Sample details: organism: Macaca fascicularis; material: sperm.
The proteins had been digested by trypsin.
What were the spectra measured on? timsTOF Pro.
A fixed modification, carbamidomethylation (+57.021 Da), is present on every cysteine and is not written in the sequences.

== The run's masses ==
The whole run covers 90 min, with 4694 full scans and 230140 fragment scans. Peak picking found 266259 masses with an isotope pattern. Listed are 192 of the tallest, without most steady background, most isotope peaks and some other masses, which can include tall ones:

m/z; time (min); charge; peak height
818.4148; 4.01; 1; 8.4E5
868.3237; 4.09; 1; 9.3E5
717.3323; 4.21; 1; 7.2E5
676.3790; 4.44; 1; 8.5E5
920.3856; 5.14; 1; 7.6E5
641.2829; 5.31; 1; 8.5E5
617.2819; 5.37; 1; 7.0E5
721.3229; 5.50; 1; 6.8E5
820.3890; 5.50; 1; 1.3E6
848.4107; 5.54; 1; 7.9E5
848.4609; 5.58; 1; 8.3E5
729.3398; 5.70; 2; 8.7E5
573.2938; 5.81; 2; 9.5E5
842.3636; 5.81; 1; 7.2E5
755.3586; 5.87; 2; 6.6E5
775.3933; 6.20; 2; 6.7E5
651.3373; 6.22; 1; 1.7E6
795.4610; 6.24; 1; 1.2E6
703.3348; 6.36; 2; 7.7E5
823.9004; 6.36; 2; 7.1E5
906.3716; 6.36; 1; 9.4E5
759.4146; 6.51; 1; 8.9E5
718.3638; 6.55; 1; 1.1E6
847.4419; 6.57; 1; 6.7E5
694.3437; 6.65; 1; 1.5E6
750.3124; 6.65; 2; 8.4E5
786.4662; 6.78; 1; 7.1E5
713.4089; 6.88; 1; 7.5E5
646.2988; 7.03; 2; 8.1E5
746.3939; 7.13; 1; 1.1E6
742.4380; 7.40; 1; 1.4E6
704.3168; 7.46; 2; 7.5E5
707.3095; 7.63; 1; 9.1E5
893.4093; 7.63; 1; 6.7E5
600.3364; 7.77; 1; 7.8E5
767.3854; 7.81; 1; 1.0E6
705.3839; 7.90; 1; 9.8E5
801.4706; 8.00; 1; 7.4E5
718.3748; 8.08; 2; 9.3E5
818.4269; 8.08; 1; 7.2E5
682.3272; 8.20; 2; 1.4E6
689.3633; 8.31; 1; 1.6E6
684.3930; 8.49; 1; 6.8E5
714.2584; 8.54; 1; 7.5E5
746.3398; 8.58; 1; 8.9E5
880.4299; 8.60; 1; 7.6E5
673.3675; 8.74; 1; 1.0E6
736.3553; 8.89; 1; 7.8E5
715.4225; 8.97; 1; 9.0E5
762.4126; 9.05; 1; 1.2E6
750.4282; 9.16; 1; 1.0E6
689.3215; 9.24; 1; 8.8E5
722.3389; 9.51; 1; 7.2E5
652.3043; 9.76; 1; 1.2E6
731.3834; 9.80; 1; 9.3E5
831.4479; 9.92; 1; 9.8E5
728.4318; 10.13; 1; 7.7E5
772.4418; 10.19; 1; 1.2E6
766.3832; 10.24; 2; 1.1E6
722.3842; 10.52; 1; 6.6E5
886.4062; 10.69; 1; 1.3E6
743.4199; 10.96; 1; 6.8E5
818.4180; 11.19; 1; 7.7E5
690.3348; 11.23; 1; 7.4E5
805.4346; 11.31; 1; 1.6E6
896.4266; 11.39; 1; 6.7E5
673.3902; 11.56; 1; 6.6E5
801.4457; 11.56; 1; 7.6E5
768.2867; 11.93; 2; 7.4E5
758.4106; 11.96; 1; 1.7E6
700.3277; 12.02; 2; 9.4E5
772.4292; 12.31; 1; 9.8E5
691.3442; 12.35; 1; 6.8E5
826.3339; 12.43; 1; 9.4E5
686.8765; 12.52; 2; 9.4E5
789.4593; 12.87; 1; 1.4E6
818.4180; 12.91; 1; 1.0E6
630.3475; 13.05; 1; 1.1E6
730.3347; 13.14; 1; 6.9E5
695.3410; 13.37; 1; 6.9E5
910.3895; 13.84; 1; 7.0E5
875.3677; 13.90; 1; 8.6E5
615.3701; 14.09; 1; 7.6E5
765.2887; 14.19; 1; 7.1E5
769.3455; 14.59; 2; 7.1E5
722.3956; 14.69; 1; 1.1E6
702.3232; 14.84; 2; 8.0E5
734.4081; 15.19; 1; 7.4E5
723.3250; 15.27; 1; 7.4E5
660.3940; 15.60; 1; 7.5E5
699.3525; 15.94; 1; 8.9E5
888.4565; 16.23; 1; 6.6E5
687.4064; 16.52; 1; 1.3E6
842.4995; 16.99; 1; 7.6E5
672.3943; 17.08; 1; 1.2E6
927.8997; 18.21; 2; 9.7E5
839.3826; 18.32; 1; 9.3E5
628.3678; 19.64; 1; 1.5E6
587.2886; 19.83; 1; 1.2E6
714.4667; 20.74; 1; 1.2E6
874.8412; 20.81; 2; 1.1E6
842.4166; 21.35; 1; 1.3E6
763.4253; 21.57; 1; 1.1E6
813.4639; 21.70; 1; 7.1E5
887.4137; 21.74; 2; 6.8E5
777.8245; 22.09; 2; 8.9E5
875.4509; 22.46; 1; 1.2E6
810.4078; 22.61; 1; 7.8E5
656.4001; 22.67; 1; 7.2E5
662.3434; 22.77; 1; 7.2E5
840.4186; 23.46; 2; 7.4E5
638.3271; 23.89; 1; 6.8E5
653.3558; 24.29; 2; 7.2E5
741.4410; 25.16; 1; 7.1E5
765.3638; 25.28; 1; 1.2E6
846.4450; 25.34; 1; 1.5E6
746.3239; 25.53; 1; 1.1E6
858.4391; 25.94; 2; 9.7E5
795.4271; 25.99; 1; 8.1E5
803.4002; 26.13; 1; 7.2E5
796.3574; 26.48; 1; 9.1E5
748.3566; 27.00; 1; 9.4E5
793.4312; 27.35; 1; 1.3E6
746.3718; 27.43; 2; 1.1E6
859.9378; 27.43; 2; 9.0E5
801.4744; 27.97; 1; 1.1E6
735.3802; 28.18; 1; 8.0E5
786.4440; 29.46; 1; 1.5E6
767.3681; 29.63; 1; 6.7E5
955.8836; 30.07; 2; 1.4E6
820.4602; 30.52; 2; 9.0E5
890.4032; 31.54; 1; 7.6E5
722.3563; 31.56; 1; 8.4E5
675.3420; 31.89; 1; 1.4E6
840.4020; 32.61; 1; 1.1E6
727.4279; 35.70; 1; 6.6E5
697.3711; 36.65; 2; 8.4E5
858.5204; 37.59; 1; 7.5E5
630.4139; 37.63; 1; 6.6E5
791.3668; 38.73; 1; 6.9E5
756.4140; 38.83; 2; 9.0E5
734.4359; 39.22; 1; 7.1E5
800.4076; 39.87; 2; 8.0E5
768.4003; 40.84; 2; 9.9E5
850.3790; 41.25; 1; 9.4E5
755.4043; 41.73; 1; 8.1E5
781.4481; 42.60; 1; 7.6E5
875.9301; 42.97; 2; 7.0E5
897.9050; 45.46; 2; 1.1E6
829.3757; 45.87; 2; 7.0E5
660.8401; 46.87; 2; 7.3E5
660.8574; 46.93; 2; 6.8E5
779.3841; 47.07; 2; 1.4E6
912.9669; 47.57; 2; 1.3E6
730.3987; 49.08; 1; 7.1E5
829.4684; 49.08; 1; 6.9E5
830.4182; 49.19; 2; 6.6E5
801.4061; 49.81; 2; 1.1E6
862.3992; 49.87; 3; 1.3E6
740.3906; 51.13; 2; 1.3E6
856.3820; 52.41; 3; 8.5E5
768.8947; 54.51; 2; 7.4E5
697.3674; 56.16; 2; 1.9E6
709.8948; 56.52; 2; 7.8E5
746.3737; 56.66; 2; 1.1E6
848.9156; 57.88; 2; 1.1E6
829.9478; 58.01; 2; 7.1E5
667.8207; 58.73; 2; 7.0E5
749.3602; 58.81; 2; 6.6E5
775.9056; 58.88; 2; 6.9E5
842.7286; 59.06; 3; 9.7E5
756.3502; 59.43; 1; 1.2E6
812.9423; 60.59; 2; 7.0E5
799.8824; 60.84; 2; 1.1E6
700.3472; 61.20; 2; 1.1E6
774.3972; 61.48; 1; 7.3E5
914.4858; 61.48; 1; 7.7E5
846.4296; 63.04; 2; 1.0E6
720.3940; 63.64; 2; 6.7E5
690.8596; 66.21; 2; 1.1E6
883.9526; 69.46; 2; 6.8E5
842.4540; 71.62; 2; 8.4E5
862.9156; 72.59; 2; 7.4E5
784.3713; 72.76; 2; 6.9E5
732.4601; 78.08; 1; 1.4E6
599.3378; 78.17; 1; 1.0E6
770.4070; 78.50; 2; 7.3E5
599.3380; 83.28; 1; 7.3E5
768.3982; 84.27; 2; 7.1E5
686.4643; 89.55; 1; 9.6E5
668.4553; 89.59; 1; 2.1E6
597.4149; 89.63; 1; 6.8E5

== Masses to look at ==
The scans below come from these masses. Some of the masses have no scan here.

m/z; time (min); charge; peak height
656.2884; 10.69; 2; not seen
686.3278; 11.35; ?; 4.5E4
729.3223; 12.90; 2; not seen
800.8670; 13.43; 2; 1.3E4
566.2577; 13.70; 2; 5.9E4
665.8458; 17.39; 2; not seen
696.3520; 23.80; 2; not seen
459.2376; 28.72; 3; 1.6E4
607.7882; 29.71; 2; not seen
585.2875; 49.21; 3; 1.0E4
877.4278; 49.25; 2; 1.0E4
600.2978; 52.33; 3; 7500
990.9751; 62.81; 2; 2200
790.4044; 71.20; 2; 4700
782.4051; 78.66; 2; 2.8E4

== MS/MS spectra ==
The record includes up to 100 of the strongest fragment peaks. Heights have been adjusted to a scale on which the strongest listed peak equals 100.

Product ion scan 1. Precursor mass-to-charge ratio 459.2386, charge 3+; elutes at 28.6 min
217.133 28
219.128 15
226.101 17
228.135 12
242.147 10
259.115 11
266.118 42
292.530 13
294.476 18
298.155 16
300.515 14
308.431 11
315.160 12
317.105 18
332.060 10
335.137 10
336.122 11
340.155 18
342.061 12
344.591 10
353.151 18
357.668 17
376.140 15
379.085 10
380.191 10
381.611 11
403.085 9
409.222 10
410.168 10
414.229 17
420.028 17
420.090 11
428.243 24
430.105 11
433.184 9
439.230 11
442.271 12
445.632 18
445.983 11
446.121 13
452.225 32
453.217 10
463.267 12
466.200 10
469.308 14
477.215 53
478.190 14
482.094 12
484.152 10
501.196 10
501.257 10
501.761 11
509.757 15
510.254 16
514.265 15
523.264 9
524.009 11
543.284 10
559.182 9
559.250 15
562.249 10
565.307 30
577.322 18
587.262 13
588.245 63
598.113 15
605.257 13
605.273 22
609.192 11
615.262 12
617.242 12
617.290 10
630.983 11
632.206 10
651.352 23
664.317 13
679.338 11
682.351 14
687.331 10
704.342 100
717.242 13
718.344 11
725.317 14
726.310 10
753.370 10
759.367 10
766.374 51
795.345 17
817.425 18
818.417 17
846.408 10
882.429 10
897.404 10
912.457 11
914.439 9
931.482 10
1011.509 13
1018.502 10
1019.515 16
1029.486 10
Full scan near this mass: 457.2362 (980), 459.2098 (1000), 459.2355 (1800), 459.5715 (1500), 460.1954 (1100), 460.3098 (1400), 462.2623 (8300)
Rank 1: LMISNIVQHSPH (prob. 99%)
Marked peaks:
* 704.342 = y6
* 588.245 = y5-NH3
* 477.215 = y4
* 452.225 = int. VQHS
* 217.133 = a2
* 605.273 = y5
* 340.155 = y3
* 817.425 = y7
* 414.229 = int. SNIV
* 510.254 = y9^2+ M+1
* 1019.515 = b9-NH3
* 509.757 = y9^2+
* 587.262 = y5-H2O
* 687.331 = y6-NH3
* 931.482 = y8
* 1018.502 = y9
* 409.222 = y7^2+
* 914.439 = y8-NH3

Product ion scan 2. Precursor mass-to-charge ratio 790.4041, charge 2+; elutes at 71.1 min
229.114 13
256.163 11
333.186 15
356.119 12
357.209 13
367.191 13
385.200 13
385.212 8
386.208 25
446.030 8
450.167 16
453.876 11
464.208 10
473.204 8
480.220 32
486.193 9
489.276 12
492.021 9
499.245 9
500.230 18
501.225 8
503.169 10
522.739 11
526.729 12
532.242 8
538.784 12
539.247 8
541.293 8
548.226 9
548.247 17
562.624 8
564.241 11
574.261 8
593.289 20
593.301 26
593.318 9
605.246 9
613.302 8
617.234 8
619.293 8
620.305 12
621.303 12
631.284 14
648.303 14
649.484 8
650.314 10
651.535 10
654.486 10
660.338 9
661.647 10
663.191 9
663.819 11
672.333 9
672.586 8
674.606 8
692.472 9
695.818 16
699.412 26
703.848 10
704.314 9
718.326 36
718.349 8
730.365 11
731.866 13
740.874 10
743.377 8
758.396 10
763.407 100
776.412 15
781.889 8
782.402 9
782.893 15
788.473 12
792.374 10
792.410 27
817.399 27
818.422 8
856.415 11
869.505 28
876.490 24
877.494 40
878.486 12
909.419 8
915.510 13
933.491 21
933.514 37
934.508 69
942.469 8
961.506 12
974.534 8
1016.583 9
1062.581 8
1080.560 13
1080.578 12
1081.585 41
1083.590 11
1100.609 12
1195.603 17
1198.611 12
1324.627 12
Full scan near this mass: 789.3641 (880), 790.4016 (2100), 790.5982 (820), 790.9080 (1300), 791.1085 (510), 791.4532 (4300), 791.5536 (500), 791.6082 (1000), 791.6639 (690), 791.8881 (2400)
Rank 1: VGVEDFGLGLLM(ox)ASR (prob. 99%)
Marked peaks:
* 763.407 = y7
* 933.514 = y9
* 480.220 = y4
* 817.399 = b8
* 699.412 = y7-CH4SO
* 593.301 = y5
* 876.490 = y8
* 500.230 = b5
* 1195.603 = y11
* 333.186 = y3
* 915.510 = y9-H2O
* 357.209 = a4
* 731.866 = y14-H2O^2+
* 385.200 = b4
* 367.191 = b4-H2O
* 1080.578 = y10
* 1324.627 = y12
* 856.415 = b9-H2O
* 256.163 = b3
* 703.848 = y13-NH3^2+
* 740.874 = y14^2+
* 704.314 = b7
* 1016.583 = y10-CH4SO
* 781.889 = parent-NH3^2+
* 1062.581 = y10-H2O

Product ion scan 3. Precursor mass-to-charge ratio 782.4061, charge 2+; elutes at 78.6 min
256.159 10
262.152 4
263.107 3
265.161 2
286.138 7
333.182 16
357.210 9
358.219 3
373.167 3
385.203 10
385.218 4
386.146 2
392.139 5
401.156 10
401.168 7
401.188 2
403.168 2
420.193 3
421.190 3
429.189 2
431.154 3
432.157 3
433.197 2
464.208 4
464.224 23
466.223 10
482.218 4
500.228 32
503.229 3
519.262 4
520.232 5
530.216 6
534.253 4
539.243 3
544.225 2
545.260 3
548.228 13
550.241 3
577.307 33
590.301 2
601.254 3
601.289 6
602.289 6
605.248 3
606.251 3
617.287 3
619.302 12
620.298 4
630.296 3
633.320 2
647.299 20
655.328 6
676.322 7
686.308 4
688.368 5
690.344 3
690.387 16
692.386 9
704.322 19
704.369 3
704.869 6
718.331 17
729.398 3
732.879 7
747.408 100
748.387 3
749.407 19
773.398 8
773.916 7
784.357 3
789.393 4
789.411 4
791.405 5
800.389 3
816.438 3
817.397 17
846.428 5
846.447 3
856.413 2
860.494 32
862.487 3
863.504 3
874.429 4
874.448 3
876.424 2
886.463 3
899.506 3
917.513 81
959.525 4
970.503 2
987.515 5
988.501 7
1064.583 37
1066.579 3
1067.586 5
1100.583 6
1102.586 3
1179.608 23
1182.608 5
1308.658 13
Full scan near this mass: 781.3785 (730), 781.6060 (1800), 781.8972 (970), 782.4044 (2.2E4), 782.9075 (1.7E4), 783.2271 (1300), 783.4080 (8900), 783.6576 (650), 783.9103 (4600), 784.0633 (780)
Against scan 2, the neutral mass is about 16.00 Da lighter. Recurring here: scan 2's b3, b4, b5, b7, b8 and y3. Shifted by that mass: that scan's y4 to 464.224, y5 to 577.307, y7 to 747.408, y8 to 860.494, y9 to 917.513.
Rank 1: VGVEDFGLGLLMASR (prob. 99%)
Marked peaks:
* 747.408 = y7
* 917.513 = y9
* 1064.583 = y10
* 577.307 = y5
* 500.228 = b5
* 860.494 = y8
* 1179.608 = y11
* 464.224 = y4
* 647.299 = b6
* 704.322 = b7
* 817.397 = b8
* 690.387 = y6
* 333.182 = y3
* 1308.658 = y12
* 619.302 = a6
* 385.203 = b4
* 256.159 = b3
* 357.210 = a4
* 773.398 = parent-H2O^2+
* 732.879 = y14^2+
* 286.138 = int. GVE
* 676.322 = a7
* 1100.583 = b11
* 392.139 = int. EDF
* 987.515 = b10
* 846.428 = a9
* 874.429 = b9
* 686.308 = b7-H2O
* 262.152 = y2
* 789.411 = a8
* 482.218 = b5-H2O
* 899.506 = y9-H2O
* 729.398 = y7-H2O
* 704.369 = y13^2+
* 856.413 = b9-H2O
* 590.301 = y11^2+

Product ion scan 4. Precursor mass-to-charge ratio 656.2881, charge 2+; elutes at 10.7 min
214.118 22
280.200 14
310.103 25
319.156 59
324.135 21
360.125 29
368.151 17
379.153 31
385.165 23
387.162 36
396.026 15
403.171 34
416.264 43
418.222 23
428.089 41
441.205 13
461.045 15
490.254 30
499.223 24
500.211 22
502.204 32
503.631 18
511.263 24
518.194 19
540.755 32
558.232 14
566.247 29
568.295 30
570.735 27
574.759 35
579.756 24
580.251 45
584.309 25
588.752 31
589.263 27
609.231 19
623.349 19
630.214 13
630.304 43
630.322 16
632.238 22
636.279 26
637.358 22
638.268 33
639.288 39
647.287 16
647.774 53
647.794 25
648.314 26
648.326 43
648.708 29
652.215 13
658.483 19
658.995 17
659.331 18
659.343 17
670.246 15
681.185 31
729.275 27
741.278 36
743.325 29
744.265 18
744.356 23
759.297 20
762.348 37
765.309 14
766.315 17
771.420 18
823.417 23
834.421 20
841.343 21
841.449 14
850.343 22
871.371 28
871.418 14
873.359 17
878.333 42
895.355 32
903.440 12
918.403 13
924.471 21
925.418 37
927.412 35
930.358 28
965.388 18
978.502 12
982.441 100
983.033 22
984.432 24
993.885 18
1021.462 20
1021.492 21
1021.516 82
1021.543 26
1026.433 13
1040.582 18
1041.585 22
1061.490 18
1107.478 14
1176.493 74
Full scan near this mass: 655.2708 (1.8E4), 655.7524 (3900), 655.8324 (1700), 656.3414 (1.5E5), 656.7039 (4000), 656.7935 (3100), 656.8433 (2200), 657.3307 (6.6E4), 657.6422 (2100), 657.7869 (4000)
Rank 1: YS(-h2o)PGYNTEVGDK (prob. 85%)
Marked peaks:
* 982.441 = y9
* 319.156 = y3
* 647.774 = parent-NH3^2+
* 630.304 = y6-H2O
* 762.348 = y7
* 925.418 = y8
* 387.162 = b4
* 574.759 = y11^2+
* 566.247 = y11-NH3^2+
* 648.314 = y6
* 647.794 = parent-H2O^2+ M+1
* 418.222 = y4
* 744.356 = y7-H2O
* 1061.490 = y10-H2O
* 647.287 = parent-H2O^2+
* 765.309 = b7

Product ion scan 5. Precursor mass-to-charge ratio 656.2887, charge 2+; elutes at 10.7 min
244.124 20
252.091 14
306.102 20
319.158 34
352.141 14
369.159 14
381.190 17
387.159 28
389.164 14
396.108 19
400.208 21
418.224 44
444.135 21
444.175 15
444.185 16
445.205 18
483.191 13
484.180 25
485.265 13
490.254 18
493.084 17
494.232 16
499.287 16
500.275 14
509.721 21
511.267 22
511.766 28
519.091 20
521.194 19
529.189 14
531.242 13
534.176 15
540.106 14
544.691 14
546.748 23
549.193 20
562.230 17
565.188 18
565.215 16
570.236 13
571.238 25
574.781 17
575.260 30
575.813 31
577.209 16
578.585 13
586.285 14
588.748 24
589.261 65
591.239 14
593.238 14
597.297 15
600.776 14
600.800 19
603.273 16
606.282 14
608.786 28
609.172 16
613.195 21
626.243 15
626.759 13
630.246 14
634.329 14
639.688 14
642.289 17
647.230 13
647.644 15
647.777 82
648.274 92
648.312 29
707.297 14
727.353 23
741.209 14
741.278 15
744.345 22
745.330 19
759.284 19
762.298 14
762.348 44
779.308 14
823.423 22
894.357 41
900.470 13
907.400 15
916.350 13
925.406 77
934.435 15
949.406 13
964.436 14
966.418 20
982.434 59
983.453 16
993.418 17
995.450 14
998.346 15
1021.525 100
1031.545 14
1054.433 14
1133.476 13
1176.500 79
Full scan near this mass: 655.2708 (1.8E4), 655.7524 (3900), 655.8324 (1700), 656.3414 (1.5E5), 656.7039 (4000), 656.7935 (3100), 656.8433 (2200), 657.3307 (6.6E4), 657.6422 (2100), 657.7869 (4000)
Rank 1: YS(-h2o)PGYNTEVGDK (prob. 30%)
Marked peaks:
* 648.274 = parent-NH3^2+ M+1
* 647.777 = parent-NH3^2+
* 925.406 = y8
* 982.434 = y9
* 418.224 = y4
* 762.348 = y7
* 894.357 = b8
* 319.158 = y3
* 648.312 = y6
* 387.159 = b4
* 744.345 = y7-H2O
* 400.208 = y4-H2O
* 244.124 = y2-H2O
* 745.330 = y7-NH3
* 993.418 = b9
* 907.400 = y8-H2O
* 964.436 = y9-H2O
* 531.242 = y10-H2O^2+
* 647.230 = b6-NH3

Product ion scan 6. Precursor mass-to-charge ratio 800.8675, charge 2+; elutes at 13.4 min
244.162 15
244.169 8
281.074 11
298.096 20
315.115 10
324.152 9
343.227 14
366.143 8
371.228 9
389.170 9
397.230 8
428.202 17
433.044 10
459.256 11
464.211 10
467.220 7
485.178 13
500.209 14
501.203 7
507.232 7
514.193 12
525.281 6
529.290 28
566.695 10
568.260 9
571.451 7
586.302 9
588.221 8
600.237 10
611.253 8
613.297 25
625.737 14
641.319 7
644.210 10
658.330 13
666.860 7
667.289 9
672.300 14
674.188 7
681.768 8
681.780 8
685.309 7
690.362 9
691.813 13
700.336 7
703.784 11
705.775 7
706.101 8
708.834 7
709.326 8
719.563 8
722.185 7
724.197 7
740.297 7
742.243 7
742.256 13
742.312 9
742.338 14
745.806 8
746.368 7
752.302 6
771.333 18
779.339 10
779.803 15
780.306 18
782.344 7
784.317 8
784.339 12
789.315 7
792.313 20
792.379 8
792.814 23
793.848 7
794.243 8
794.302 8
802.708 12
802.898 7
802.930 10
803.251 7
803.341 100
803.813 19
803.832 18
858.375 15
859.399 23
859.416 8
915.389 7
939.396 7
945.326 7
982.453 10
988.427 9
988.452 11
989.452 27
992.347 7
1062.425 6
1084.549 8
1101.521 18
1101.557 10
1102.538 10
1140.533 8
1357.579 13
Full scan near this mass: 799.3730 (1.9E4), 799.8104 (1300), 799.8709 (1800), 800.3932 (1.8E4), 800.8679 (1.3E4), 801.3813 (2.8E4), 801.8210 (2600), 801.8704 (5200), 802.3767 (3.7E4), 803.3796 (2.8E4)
Rank 1: GQEGQIENSEADVPK (prob. 90%)
Marked peaks:
* 529.290 = y5
* 613.297 = b6
* 742.338 = b7
* 500.209 = b5
* 343.227 = y3
* 1357.579 = b13
* 658.330 = y6
* 988.452 = y9
* 1101.557 = y10
* 859.416 = y8
* 244.169 = y2
* 641.319 = y6-NH3

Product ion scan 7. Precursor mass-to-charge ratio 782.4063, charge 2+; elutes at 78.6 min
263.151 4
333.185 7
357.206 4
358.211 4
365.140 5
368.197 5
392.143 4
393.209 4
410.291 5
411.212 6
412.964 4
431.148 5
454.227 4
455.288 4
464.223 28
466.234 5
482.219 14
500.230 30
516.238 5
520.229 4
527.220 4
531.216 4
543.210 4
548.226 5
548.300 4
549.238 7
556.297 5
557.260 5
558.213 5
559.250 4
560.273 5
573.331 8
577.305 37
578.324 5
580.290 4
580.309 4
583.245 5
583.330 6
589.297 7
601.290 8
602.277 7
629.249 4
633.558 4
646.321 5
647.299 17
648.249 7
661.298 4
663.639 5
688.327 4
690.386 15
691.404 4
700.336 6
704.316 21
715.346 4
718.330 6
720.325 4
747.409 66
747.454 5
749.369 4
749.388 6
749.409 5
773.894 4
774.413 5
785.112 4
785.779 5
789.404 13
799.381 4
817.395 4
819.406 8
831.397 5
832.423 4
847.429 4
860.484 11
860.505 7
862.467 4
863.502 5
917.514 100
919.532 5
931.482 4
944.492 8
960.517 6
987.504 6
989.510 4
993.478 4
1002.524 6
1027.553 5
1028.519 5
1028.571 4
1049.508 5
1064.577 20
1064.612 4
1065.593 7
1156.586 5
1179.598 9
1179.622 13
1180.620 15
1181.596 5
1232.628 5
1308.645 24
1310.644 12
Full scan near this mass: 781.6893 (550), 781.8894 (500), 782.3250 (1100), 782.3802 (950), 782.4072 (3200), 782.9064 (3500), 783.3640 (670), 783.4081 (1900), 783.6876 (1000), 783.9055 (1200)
Same precursor as scan 3 and at about the same time. Shared peaks include that scan's y5, y6, y7, y8, y9, y10, y11 and y12.
Rank 1: VGVEDFGLGLLMASR (prob. 99%)
Marked peaks:
* 917.514 = y9
* 747.409 = y7
* 577.305 = y5
* 500.230 = b5
* 464.223 = y4
* 1308.645 = y12
* 704.316 = b7
* 1064.577 = y10
* 647.299 = b6
* 690.386 = y6
* 482.219 = b5-H2O
* 789.404 = a8
* 860.484 = y8
* 1179.598 = y11
* 333.185 = y3
* 987.504 = b10
* 646.321 = y12-NH3^2+
* 560.273 = y5-NH3
* 358.211 = int. LLM
* 817.395 = b8
* 773.894 = parent-NH3^2+
* 799.381 = b8-H2O
* 392.143 = int. EDF

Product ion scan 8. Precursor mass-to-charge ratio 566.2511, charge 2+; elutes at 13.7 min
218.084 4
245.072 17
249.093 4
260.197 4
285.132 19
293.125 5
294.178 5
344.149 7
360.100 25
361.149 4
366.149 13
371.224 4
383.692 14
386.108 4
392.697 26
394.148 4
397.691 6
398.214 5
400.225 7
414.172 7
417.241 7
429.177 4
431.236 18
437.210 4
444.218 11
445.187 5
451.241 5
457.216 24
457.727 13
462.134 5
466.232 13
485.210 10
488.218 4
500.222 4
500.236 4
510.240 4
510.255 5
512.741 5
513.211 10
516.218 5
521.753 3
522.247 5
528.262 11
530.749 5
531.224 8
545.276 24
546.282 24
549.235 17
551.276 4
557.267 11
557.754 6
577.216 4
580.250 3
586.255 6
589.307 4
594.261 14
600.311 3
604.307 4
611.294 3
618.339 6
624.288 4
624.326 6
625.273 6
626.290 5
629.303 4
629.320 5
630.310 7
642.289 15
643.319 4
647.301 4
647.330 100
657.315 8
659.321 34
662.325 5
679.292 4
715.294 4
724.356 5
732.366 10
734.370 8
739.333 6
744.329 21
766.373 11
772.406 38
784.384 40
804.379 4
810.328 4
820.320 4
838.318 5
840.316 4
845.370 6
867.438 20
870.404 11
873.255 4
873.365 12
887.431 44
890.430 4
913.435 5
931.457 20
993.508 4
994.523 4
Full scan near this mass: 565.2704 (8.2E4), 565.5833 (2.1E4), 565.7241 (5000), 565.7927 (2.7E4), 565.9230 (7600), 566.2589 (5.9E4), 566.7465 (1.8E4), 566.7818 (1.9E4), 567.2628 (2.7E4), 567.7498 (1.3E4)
Rank 1: DEDLNNHFK (prob. 99%)
Marked peaks:
* 887.431 = y7
* 772.406 = y6
* 659.321 = y5
* 360.100 = b3
* 545.276 = y4
* 431.236 = y3
* 245.072 = b2
* 642.289 = y5-NH3
* 366.149 = int. NNH
* 870.404 = y7-NH3
* 444.218 = y7^2+
* 838.318 = b7
* 294.178 = y2
* 810.328 = a7
* 500.222 = y8-NH3^2+
* 820.320 = b7-H2O

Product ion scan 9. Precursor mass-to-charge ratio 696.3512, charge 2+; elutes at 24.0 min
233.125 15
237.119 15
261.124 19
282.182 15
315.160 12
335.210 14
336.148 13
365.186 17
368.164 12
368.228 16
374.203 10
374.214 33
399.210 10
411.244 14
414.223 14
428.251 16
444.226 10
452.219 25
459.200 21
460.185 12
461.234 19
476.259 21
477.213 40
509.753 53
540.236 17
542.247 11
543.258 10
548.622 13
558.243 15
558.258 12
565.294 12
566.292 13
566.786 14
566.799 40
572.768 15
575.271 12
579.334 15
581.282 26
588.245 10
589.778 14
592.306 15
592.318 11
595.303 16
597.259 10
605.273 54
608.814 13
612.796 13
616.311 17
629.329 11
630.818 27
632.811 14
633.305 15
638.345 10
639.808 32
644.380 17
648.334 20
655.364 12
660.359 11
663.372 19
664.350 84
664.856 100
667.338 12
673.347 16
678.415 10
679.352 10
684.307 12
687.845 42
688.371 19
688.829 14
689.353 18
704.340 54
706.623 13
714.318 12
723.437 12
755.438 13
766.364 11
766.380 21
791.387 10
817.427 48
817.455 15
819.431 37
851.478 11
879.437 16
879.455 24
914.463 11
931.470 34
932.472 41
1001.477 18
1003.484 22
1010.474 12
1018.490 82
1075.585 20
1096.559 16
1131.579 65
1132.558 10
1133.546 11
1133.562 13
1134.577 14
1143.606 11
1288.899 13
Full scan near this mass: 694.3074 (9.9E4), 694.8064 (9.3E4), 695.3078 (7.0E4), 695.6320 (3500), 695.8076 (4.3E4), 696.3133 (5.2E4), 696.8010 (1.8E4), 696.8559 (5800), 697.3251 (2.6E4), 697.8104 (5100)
Against scan 1, this peptide measures about 15.99 Da heavier. Recurring here: scan 1's y4, y5, y6, y7, y8, y9 and y9^2+.
Rank 1: LM(ox)ISNIVQHSPH (prob. 99%)
Marked peaks:
* 664.856 = parent-CH4SO^2+ M+1
* 664.350 = parent-CH4SO^2+
* 1018.490 = y9
* 1131.579 = y10
* 605.273 = y5
* 704.340 = y6
* 509.753 = y9^2+
* 817.427 = y7
* 687.845 = parent-NH3^2+
* 477.213 = y4
* 931.470 = y8
* 374.214 = b3
* 639.808 = y11^2+
* 630.818 = y11-H2O^2+
* 452.219 = int. VQHS
* 459.200 = y4-H2O
* 1075.585 = b10-CH4SO
* 461.234 = b4
* 688.371 = b6
* 261.124 = b2
* 1001.477 = y9-NH3
* 233.125 = a2
* 566.292 = y10^2+
* 558.258 = b5-NH3
* 575.271 = b5
* 723.437 = b7-CH4SO
* 588.245 = y5-NH3

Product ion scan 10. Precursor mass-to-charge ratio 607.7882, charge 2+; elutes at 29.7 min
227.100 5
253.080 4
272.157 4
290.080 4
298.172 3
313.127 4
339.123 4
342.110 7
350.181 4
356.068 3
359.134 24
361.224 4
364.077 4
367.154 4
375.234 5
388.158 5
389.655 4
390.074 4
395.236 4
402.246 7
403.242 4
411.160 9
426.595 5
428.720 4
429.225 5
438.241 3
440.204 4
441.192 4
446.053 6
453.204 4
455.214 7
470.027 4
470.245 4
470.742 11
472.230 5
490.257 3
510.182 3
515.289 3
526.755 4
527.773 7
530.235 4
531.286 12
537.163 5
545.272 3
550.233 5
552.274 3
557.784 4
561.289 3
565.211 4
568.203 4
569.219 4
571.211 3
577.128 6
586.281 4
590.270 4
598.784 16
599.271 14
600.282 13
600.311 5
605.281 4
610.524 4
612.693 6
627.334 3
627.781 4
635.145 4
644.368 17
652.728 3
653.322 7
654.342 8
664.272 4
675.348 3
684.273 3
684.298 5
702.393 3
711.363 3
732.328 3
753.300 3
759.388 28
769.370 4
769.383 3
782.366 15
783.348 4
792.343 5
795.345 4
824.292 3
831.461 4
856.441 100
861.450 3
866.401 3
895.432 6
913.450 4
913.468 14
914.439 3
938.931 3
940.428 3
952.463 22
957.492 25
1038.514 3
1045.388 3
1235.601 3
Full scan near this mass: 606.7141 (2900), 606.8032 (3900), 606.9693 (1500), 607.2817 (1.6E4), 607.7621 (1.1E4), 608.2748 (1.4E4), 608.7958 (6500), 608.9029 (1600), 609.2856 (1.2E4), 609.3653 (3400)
Rank 1: CPTPDLENIR (prob. 99%)
Marked peaks:
* 856.441 = y7
* 759.388 = y6
* 957.492 = y8
* 359.134 = b3
* 644.368 = y5
* 598.784 = parent-H2O^2+
* 599.271 = parent-NH3^2+
* 531.286 = y4
* 470.742 = y8-NH3^2+
* 402.246 = y3
* 527.773 = y9^2+
* 684.298 = b6
* 470.245 = y8-H2O^2+
* 428.720 = y7^2+
* 571.211 = b5
* 627.334 = y5-NH3

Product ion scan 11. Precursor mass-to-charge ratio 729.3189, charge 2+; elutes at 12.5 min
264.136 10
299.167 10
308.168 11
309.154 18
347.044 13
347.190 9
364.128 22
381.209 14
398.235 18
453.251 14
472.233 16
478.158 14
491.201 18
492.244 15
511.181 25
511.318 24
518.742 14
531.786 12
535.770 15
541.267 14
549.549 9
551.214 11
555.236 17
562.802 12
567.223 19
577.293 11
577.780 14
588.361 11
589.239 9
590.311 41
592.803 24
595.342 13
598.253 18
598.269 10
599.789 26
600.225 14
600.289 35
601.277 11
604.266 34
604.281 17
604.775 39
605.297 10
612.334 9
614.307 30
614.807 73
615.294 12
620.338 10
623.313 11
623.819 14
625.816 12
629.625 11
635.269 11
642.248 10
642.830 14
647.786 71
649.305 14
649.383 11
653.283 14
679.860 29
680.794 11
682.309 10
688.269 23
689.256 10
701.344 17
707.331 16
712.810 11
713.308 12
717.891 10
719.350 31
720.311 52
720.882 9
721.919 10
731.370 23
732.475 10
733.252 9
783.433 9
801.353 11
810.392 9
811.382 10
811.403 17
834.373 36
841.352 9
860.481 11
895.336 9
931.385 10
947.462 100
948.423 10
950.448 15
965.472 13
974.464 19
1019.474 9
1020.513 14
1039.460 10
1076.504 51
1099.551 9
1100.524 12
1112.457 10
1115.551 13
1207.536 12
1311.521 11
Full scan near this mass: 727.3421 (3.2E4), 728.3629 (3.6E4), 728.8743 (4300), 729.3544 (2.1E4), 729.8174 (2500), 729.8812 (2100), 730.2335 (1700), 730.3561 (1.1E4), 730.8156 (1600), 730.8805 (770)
Rank 1: YSMELDEKDEAK (prob. 99%)
Marked peaks:
* 947.462 = y8
* 647.786 = y11^2+
* 720.311 = parent-H2O^2+
* 1076.504 = y9
* 590.311 = y5
* 834.373 = y7
* 719.350 = y6
* 511.181 = b4
* 364.128 = b3-H2O
* 701.344 = y6-H2O
* 604.281 = y10^2+
* 1207.536 = y10
* 1311.521 = b11
* 347.190 = y3

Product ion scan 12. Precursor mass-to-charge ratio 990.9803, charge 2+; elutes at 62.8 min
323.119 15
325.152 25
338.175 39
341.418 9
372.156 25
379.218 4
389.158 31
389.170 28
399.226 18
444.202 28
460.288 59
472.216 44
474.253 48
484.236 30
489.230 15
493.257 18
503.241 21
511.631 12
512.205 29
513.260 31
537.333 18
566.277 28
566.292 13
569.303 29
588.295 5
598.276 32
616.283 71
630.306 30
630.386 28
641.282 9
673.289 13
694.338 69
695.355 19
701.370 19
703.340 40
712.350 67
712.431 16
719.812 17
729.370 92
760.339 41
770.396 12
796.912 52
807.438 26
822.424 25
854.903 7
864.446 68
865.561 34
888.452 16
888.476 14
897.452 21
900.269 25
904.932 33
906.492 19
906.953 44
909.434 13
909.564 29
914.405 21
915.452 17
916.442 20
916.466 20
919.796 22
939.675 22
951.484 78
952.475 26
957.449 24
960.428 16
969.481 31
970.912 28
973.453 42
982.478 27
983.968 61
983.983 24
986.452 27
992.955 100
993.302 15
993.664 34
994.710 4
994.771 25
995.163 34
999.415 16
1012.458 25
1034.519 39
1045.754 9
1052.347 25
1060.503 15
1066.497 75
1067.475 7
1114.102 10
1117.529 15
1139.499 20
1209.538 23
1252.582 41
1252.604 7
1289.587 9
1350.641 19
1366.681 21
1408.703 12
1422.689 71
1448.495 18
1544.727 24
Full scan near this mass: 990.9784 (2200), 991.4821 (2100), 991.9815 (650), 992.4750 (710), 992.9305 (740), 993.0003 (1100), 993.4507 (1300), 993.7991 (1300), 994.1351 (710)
Rank 1: TASELGGLWDSGIQEVYR (prob. 99%)
Marked peaks:
* 729.370 = b8
* 951.484 = y8
* 1066.497 = y9
* 1422.689 = y12
* 616.283 = b7
* 694.338 = y5
* 864.446 = y7
* 796.912 = y14^2+
* 472.216 = int. GLWD
* 703.340 = y12-NH3^2+
* 338.175 = y2
* 904.932 = y16^2+
* 598.276 = b7-H2O
* 484.236 = b5-H2O
* 389.170 = b4
* 982.478 = parent-NH3^2+
* 807.438 = y6
* 1012.458 = b10-H2O
* 1544.727 = b15
* 897.452 = b9-H2O
* 915.452 = b9
* 1117.529 = b11
* 566.292 = y4
* 1252.604 = y10
* 588.295 = a7

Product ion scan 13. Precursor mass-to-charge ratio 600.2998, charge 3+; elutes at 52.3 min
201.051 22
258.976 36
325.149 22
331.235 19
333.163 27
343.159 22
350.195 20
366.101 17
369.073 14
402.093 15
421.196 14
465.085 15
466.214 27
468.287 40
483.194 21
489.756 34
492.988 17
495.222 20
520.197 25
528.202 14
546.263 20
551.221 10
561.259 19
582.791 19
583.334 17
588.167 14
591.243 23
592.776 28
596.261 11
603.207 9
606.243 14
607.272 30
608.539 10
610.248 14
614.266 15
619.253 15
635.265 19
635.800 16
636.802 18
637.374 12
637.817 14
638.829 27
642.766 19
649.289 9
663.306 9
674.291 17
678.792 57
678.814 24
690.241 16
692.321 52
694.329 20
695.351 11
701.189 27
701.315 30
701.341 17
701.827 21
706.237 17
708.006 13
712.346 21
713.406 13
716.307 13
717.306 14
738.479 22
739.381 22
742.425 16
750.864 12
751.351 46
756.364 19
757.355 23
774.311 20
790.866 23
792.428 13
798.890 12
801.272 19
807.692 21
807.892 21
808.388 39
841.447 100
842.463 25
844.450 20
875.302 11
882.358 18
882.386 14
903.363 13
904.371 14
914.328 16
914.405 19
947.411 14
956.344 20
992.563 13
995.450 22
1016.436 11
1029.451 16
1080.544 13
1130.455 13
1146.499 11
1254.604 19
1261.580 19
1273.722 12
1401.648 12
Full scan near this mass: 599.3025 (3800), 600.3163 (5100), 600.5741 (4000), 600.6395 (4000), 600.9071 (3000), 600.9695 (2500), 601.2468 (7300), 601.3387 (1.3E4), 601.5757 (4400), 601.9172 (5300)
Rank 1: ALNVEMYHEIMHALK (prob. 99%)
Marked peaks:
* 841.447 = y7
* 692.321 = y11-H2O^2+
* 468.287 = y4
* 808.388 = y13^2+ M+1
* 489.756 = y8^2+
* 807.892 = y13^2+
* 1254.604 = y10-H2O
* 331.235 = y3
* 636.802 = y10^2+
* 701.341 = y11^2+
* 798.890 = y13-H2O^2+
* 1401.648 = y11
* 750.864 = y12^2+

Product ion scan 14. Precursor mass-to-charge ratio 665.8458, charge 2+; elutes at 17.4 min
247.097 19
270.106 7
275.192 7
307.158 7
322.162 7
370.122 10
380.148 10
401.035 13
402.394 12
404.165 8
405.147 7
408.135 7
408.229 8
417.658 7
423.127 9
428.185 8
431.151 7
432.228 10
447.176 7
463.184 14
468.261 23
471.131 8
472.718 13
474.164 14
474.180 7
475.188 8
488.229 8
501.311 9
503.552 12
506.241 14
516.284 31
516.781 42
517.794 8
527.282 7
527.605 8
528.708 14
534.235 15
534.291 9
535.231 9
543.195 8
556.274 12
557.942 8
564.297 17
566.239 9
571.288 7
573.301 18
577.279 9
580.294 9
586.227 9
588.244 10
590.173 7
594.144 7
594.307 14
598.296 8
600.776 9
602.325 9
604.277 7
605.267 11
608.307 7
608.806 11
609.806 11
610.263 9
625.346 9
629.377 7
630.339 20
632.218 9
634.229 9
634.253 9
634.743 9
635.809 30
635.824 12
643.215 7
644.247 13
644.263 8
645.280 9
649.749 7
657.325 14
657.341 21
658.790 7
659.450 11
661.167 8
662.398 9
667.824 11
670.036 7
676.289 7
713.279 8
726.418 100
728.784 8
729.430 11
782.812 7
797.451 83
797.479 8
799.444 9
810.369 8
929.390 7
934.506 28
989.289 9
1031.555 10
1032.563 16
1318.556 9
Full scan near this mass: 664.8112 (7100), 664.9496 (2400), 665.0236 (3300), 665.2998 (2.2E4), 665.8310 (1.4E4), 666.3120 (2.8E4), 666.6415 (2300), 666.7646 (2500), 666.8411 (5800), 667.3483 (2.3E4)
Rank 1: ANNPHAPQNIVR (prob. 99%)
Marked peaks:
* 726.418 = y6
* 797.451 = y7
* 516.284 = y9^2+
* 934.506 = y8
* 657.341 = parent-NH3^2+
* 630.339 = y11^2+
* 573.301 = y10^2+
* 534.235 = b5
* 506.241 = a5
* 472.718 = b9^2+
* 605.267 = b6
* 588.244 = b6-NH3
* 380.148 = b4-NH3
* 1031.555 = y9
* 501.311 = y4
* 577.279 = a6
* 629.377 = y5

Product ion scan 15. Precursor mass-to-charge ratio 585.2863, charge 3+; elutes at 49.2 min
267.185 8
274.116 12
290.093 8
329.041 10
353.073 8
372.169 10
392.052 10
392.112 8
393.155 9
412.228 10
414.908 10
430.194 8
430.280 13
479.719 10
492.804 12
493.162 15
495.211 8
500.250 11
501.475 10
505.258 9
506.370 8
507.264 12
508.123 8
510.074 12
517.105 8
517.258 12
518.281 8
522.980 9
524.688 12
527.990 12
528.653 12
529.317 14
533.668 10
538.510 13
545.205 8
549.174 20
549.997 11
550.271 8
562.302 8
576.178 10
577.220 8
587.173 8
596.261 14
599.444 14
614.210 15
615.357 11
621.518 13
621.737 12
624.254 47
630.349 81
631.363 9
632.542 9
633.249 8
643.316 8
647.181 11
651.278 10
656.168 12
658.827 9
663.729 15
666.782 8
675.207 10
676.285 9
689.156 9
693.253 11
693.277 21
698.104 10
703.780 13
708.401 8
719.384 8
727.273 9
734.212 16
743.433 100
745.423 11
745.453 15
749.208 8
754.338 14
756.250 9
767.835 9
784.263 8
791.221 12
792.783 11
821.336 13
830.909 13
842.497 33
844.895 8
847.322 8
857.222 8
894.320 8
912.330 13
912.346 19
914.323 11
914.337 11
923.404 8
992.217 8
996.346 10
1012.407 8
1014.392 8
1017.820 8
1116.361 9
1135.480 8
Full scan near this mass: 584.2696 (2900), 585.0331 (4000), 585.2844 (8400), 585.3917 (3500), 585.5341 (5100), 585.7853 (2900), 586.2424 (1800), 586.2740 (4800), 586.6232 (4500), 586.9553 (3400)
Rank 1: EHEDLCQVLLENVR (prob. 90%)
Marked peaks:
* 743.433 = y6
* 630.349 = y5
* 624.254 = b5
* 842.497 = y7
* 912.346 = b7
* 493.162 = b4-H2O
* 596.261 = a5
* 495.211 = int. HEDL

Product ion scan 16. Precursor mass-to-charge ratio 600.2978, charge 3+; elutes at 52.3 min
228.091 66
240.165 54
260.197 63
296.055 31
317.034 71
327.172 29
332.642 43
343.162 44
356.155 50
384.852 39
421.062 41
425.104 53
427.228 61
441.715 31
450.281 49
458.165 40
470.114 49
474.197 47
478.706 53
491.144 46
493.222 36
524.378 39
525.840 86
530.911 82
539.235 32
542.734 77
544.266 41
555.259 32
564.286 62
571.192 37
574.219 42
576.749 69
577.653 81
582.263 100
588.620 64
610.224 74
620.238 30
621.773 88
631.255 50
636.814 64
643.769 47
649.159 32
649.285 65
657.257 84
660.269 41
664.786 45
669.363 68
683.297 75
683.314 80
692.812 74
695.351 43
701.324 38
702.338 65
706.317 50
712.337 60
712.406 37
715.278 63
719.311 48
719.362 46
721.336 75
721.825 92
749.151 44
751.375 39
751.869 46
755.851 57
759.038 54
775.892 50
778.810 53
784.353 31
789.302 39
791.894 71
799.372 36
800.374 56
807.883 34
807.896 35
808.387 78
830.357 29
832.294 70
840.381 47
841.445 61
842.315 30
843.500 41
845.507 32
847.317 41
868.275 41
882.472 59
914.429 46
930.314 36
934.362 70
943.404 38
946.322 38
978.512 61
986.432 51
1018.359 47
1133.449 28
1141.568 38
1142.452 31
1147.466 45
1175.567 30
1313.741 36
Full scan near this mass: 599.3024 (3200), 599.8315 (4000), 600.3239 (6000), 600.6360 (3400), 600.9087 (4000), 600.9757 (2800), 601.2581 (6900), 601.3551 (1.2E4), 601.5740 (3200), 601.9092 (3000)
The same precursor as scan 13 and at about the same time. Recurring here: scan 13's y7, y10^2+, y11^2+ and y13^2+.
Rank 1: ALNVEMYHEIMHALK (prob. 85%)
Marked peaks:
* 692.812 = y11-NH3^2+
* 636.814 = y10^2+
* 260.197 = y2
* 841.445 = y7
* 978.512 = y8
* 450.281 = y4-H2O
* 701.324 = y11^2+
* 1141.568 = y9
* 712.406 = y6
* 799.372 = y13-NH3^2+
* 807.896 = y13^2+

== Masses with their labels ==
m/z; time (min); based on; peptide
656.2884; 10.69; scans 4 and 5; YS(-h2o)PGYNTEVGDK
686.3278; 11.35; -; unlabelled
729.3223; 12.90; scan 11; YSMELDEKDEAK
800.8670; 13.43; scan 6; GQEGQIENSEADVPK
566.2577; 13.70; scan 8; DEDLNNHFK
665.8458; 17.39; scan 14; ANNPHAPQNIVR
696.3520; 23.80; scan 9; LM(ox)ISNIVQHSPH
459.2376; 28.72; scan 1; LMISNIVQHSPH
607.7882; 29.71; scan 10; CPTPDLENIR
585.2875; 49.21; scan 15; EHEDLCQVLLENVR
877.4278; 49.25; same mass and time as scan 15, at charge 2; EHEDLCQVLLENVR
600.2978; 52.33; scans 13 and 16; ALNVEMYHEIMHALK
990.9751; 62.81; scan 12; TASELGGLWDSGIQEVYR
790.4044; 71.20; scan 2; VGVEDFGLGLLM(ox)ASR
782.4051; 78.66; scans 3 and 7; VGVEDFGLGLLMASR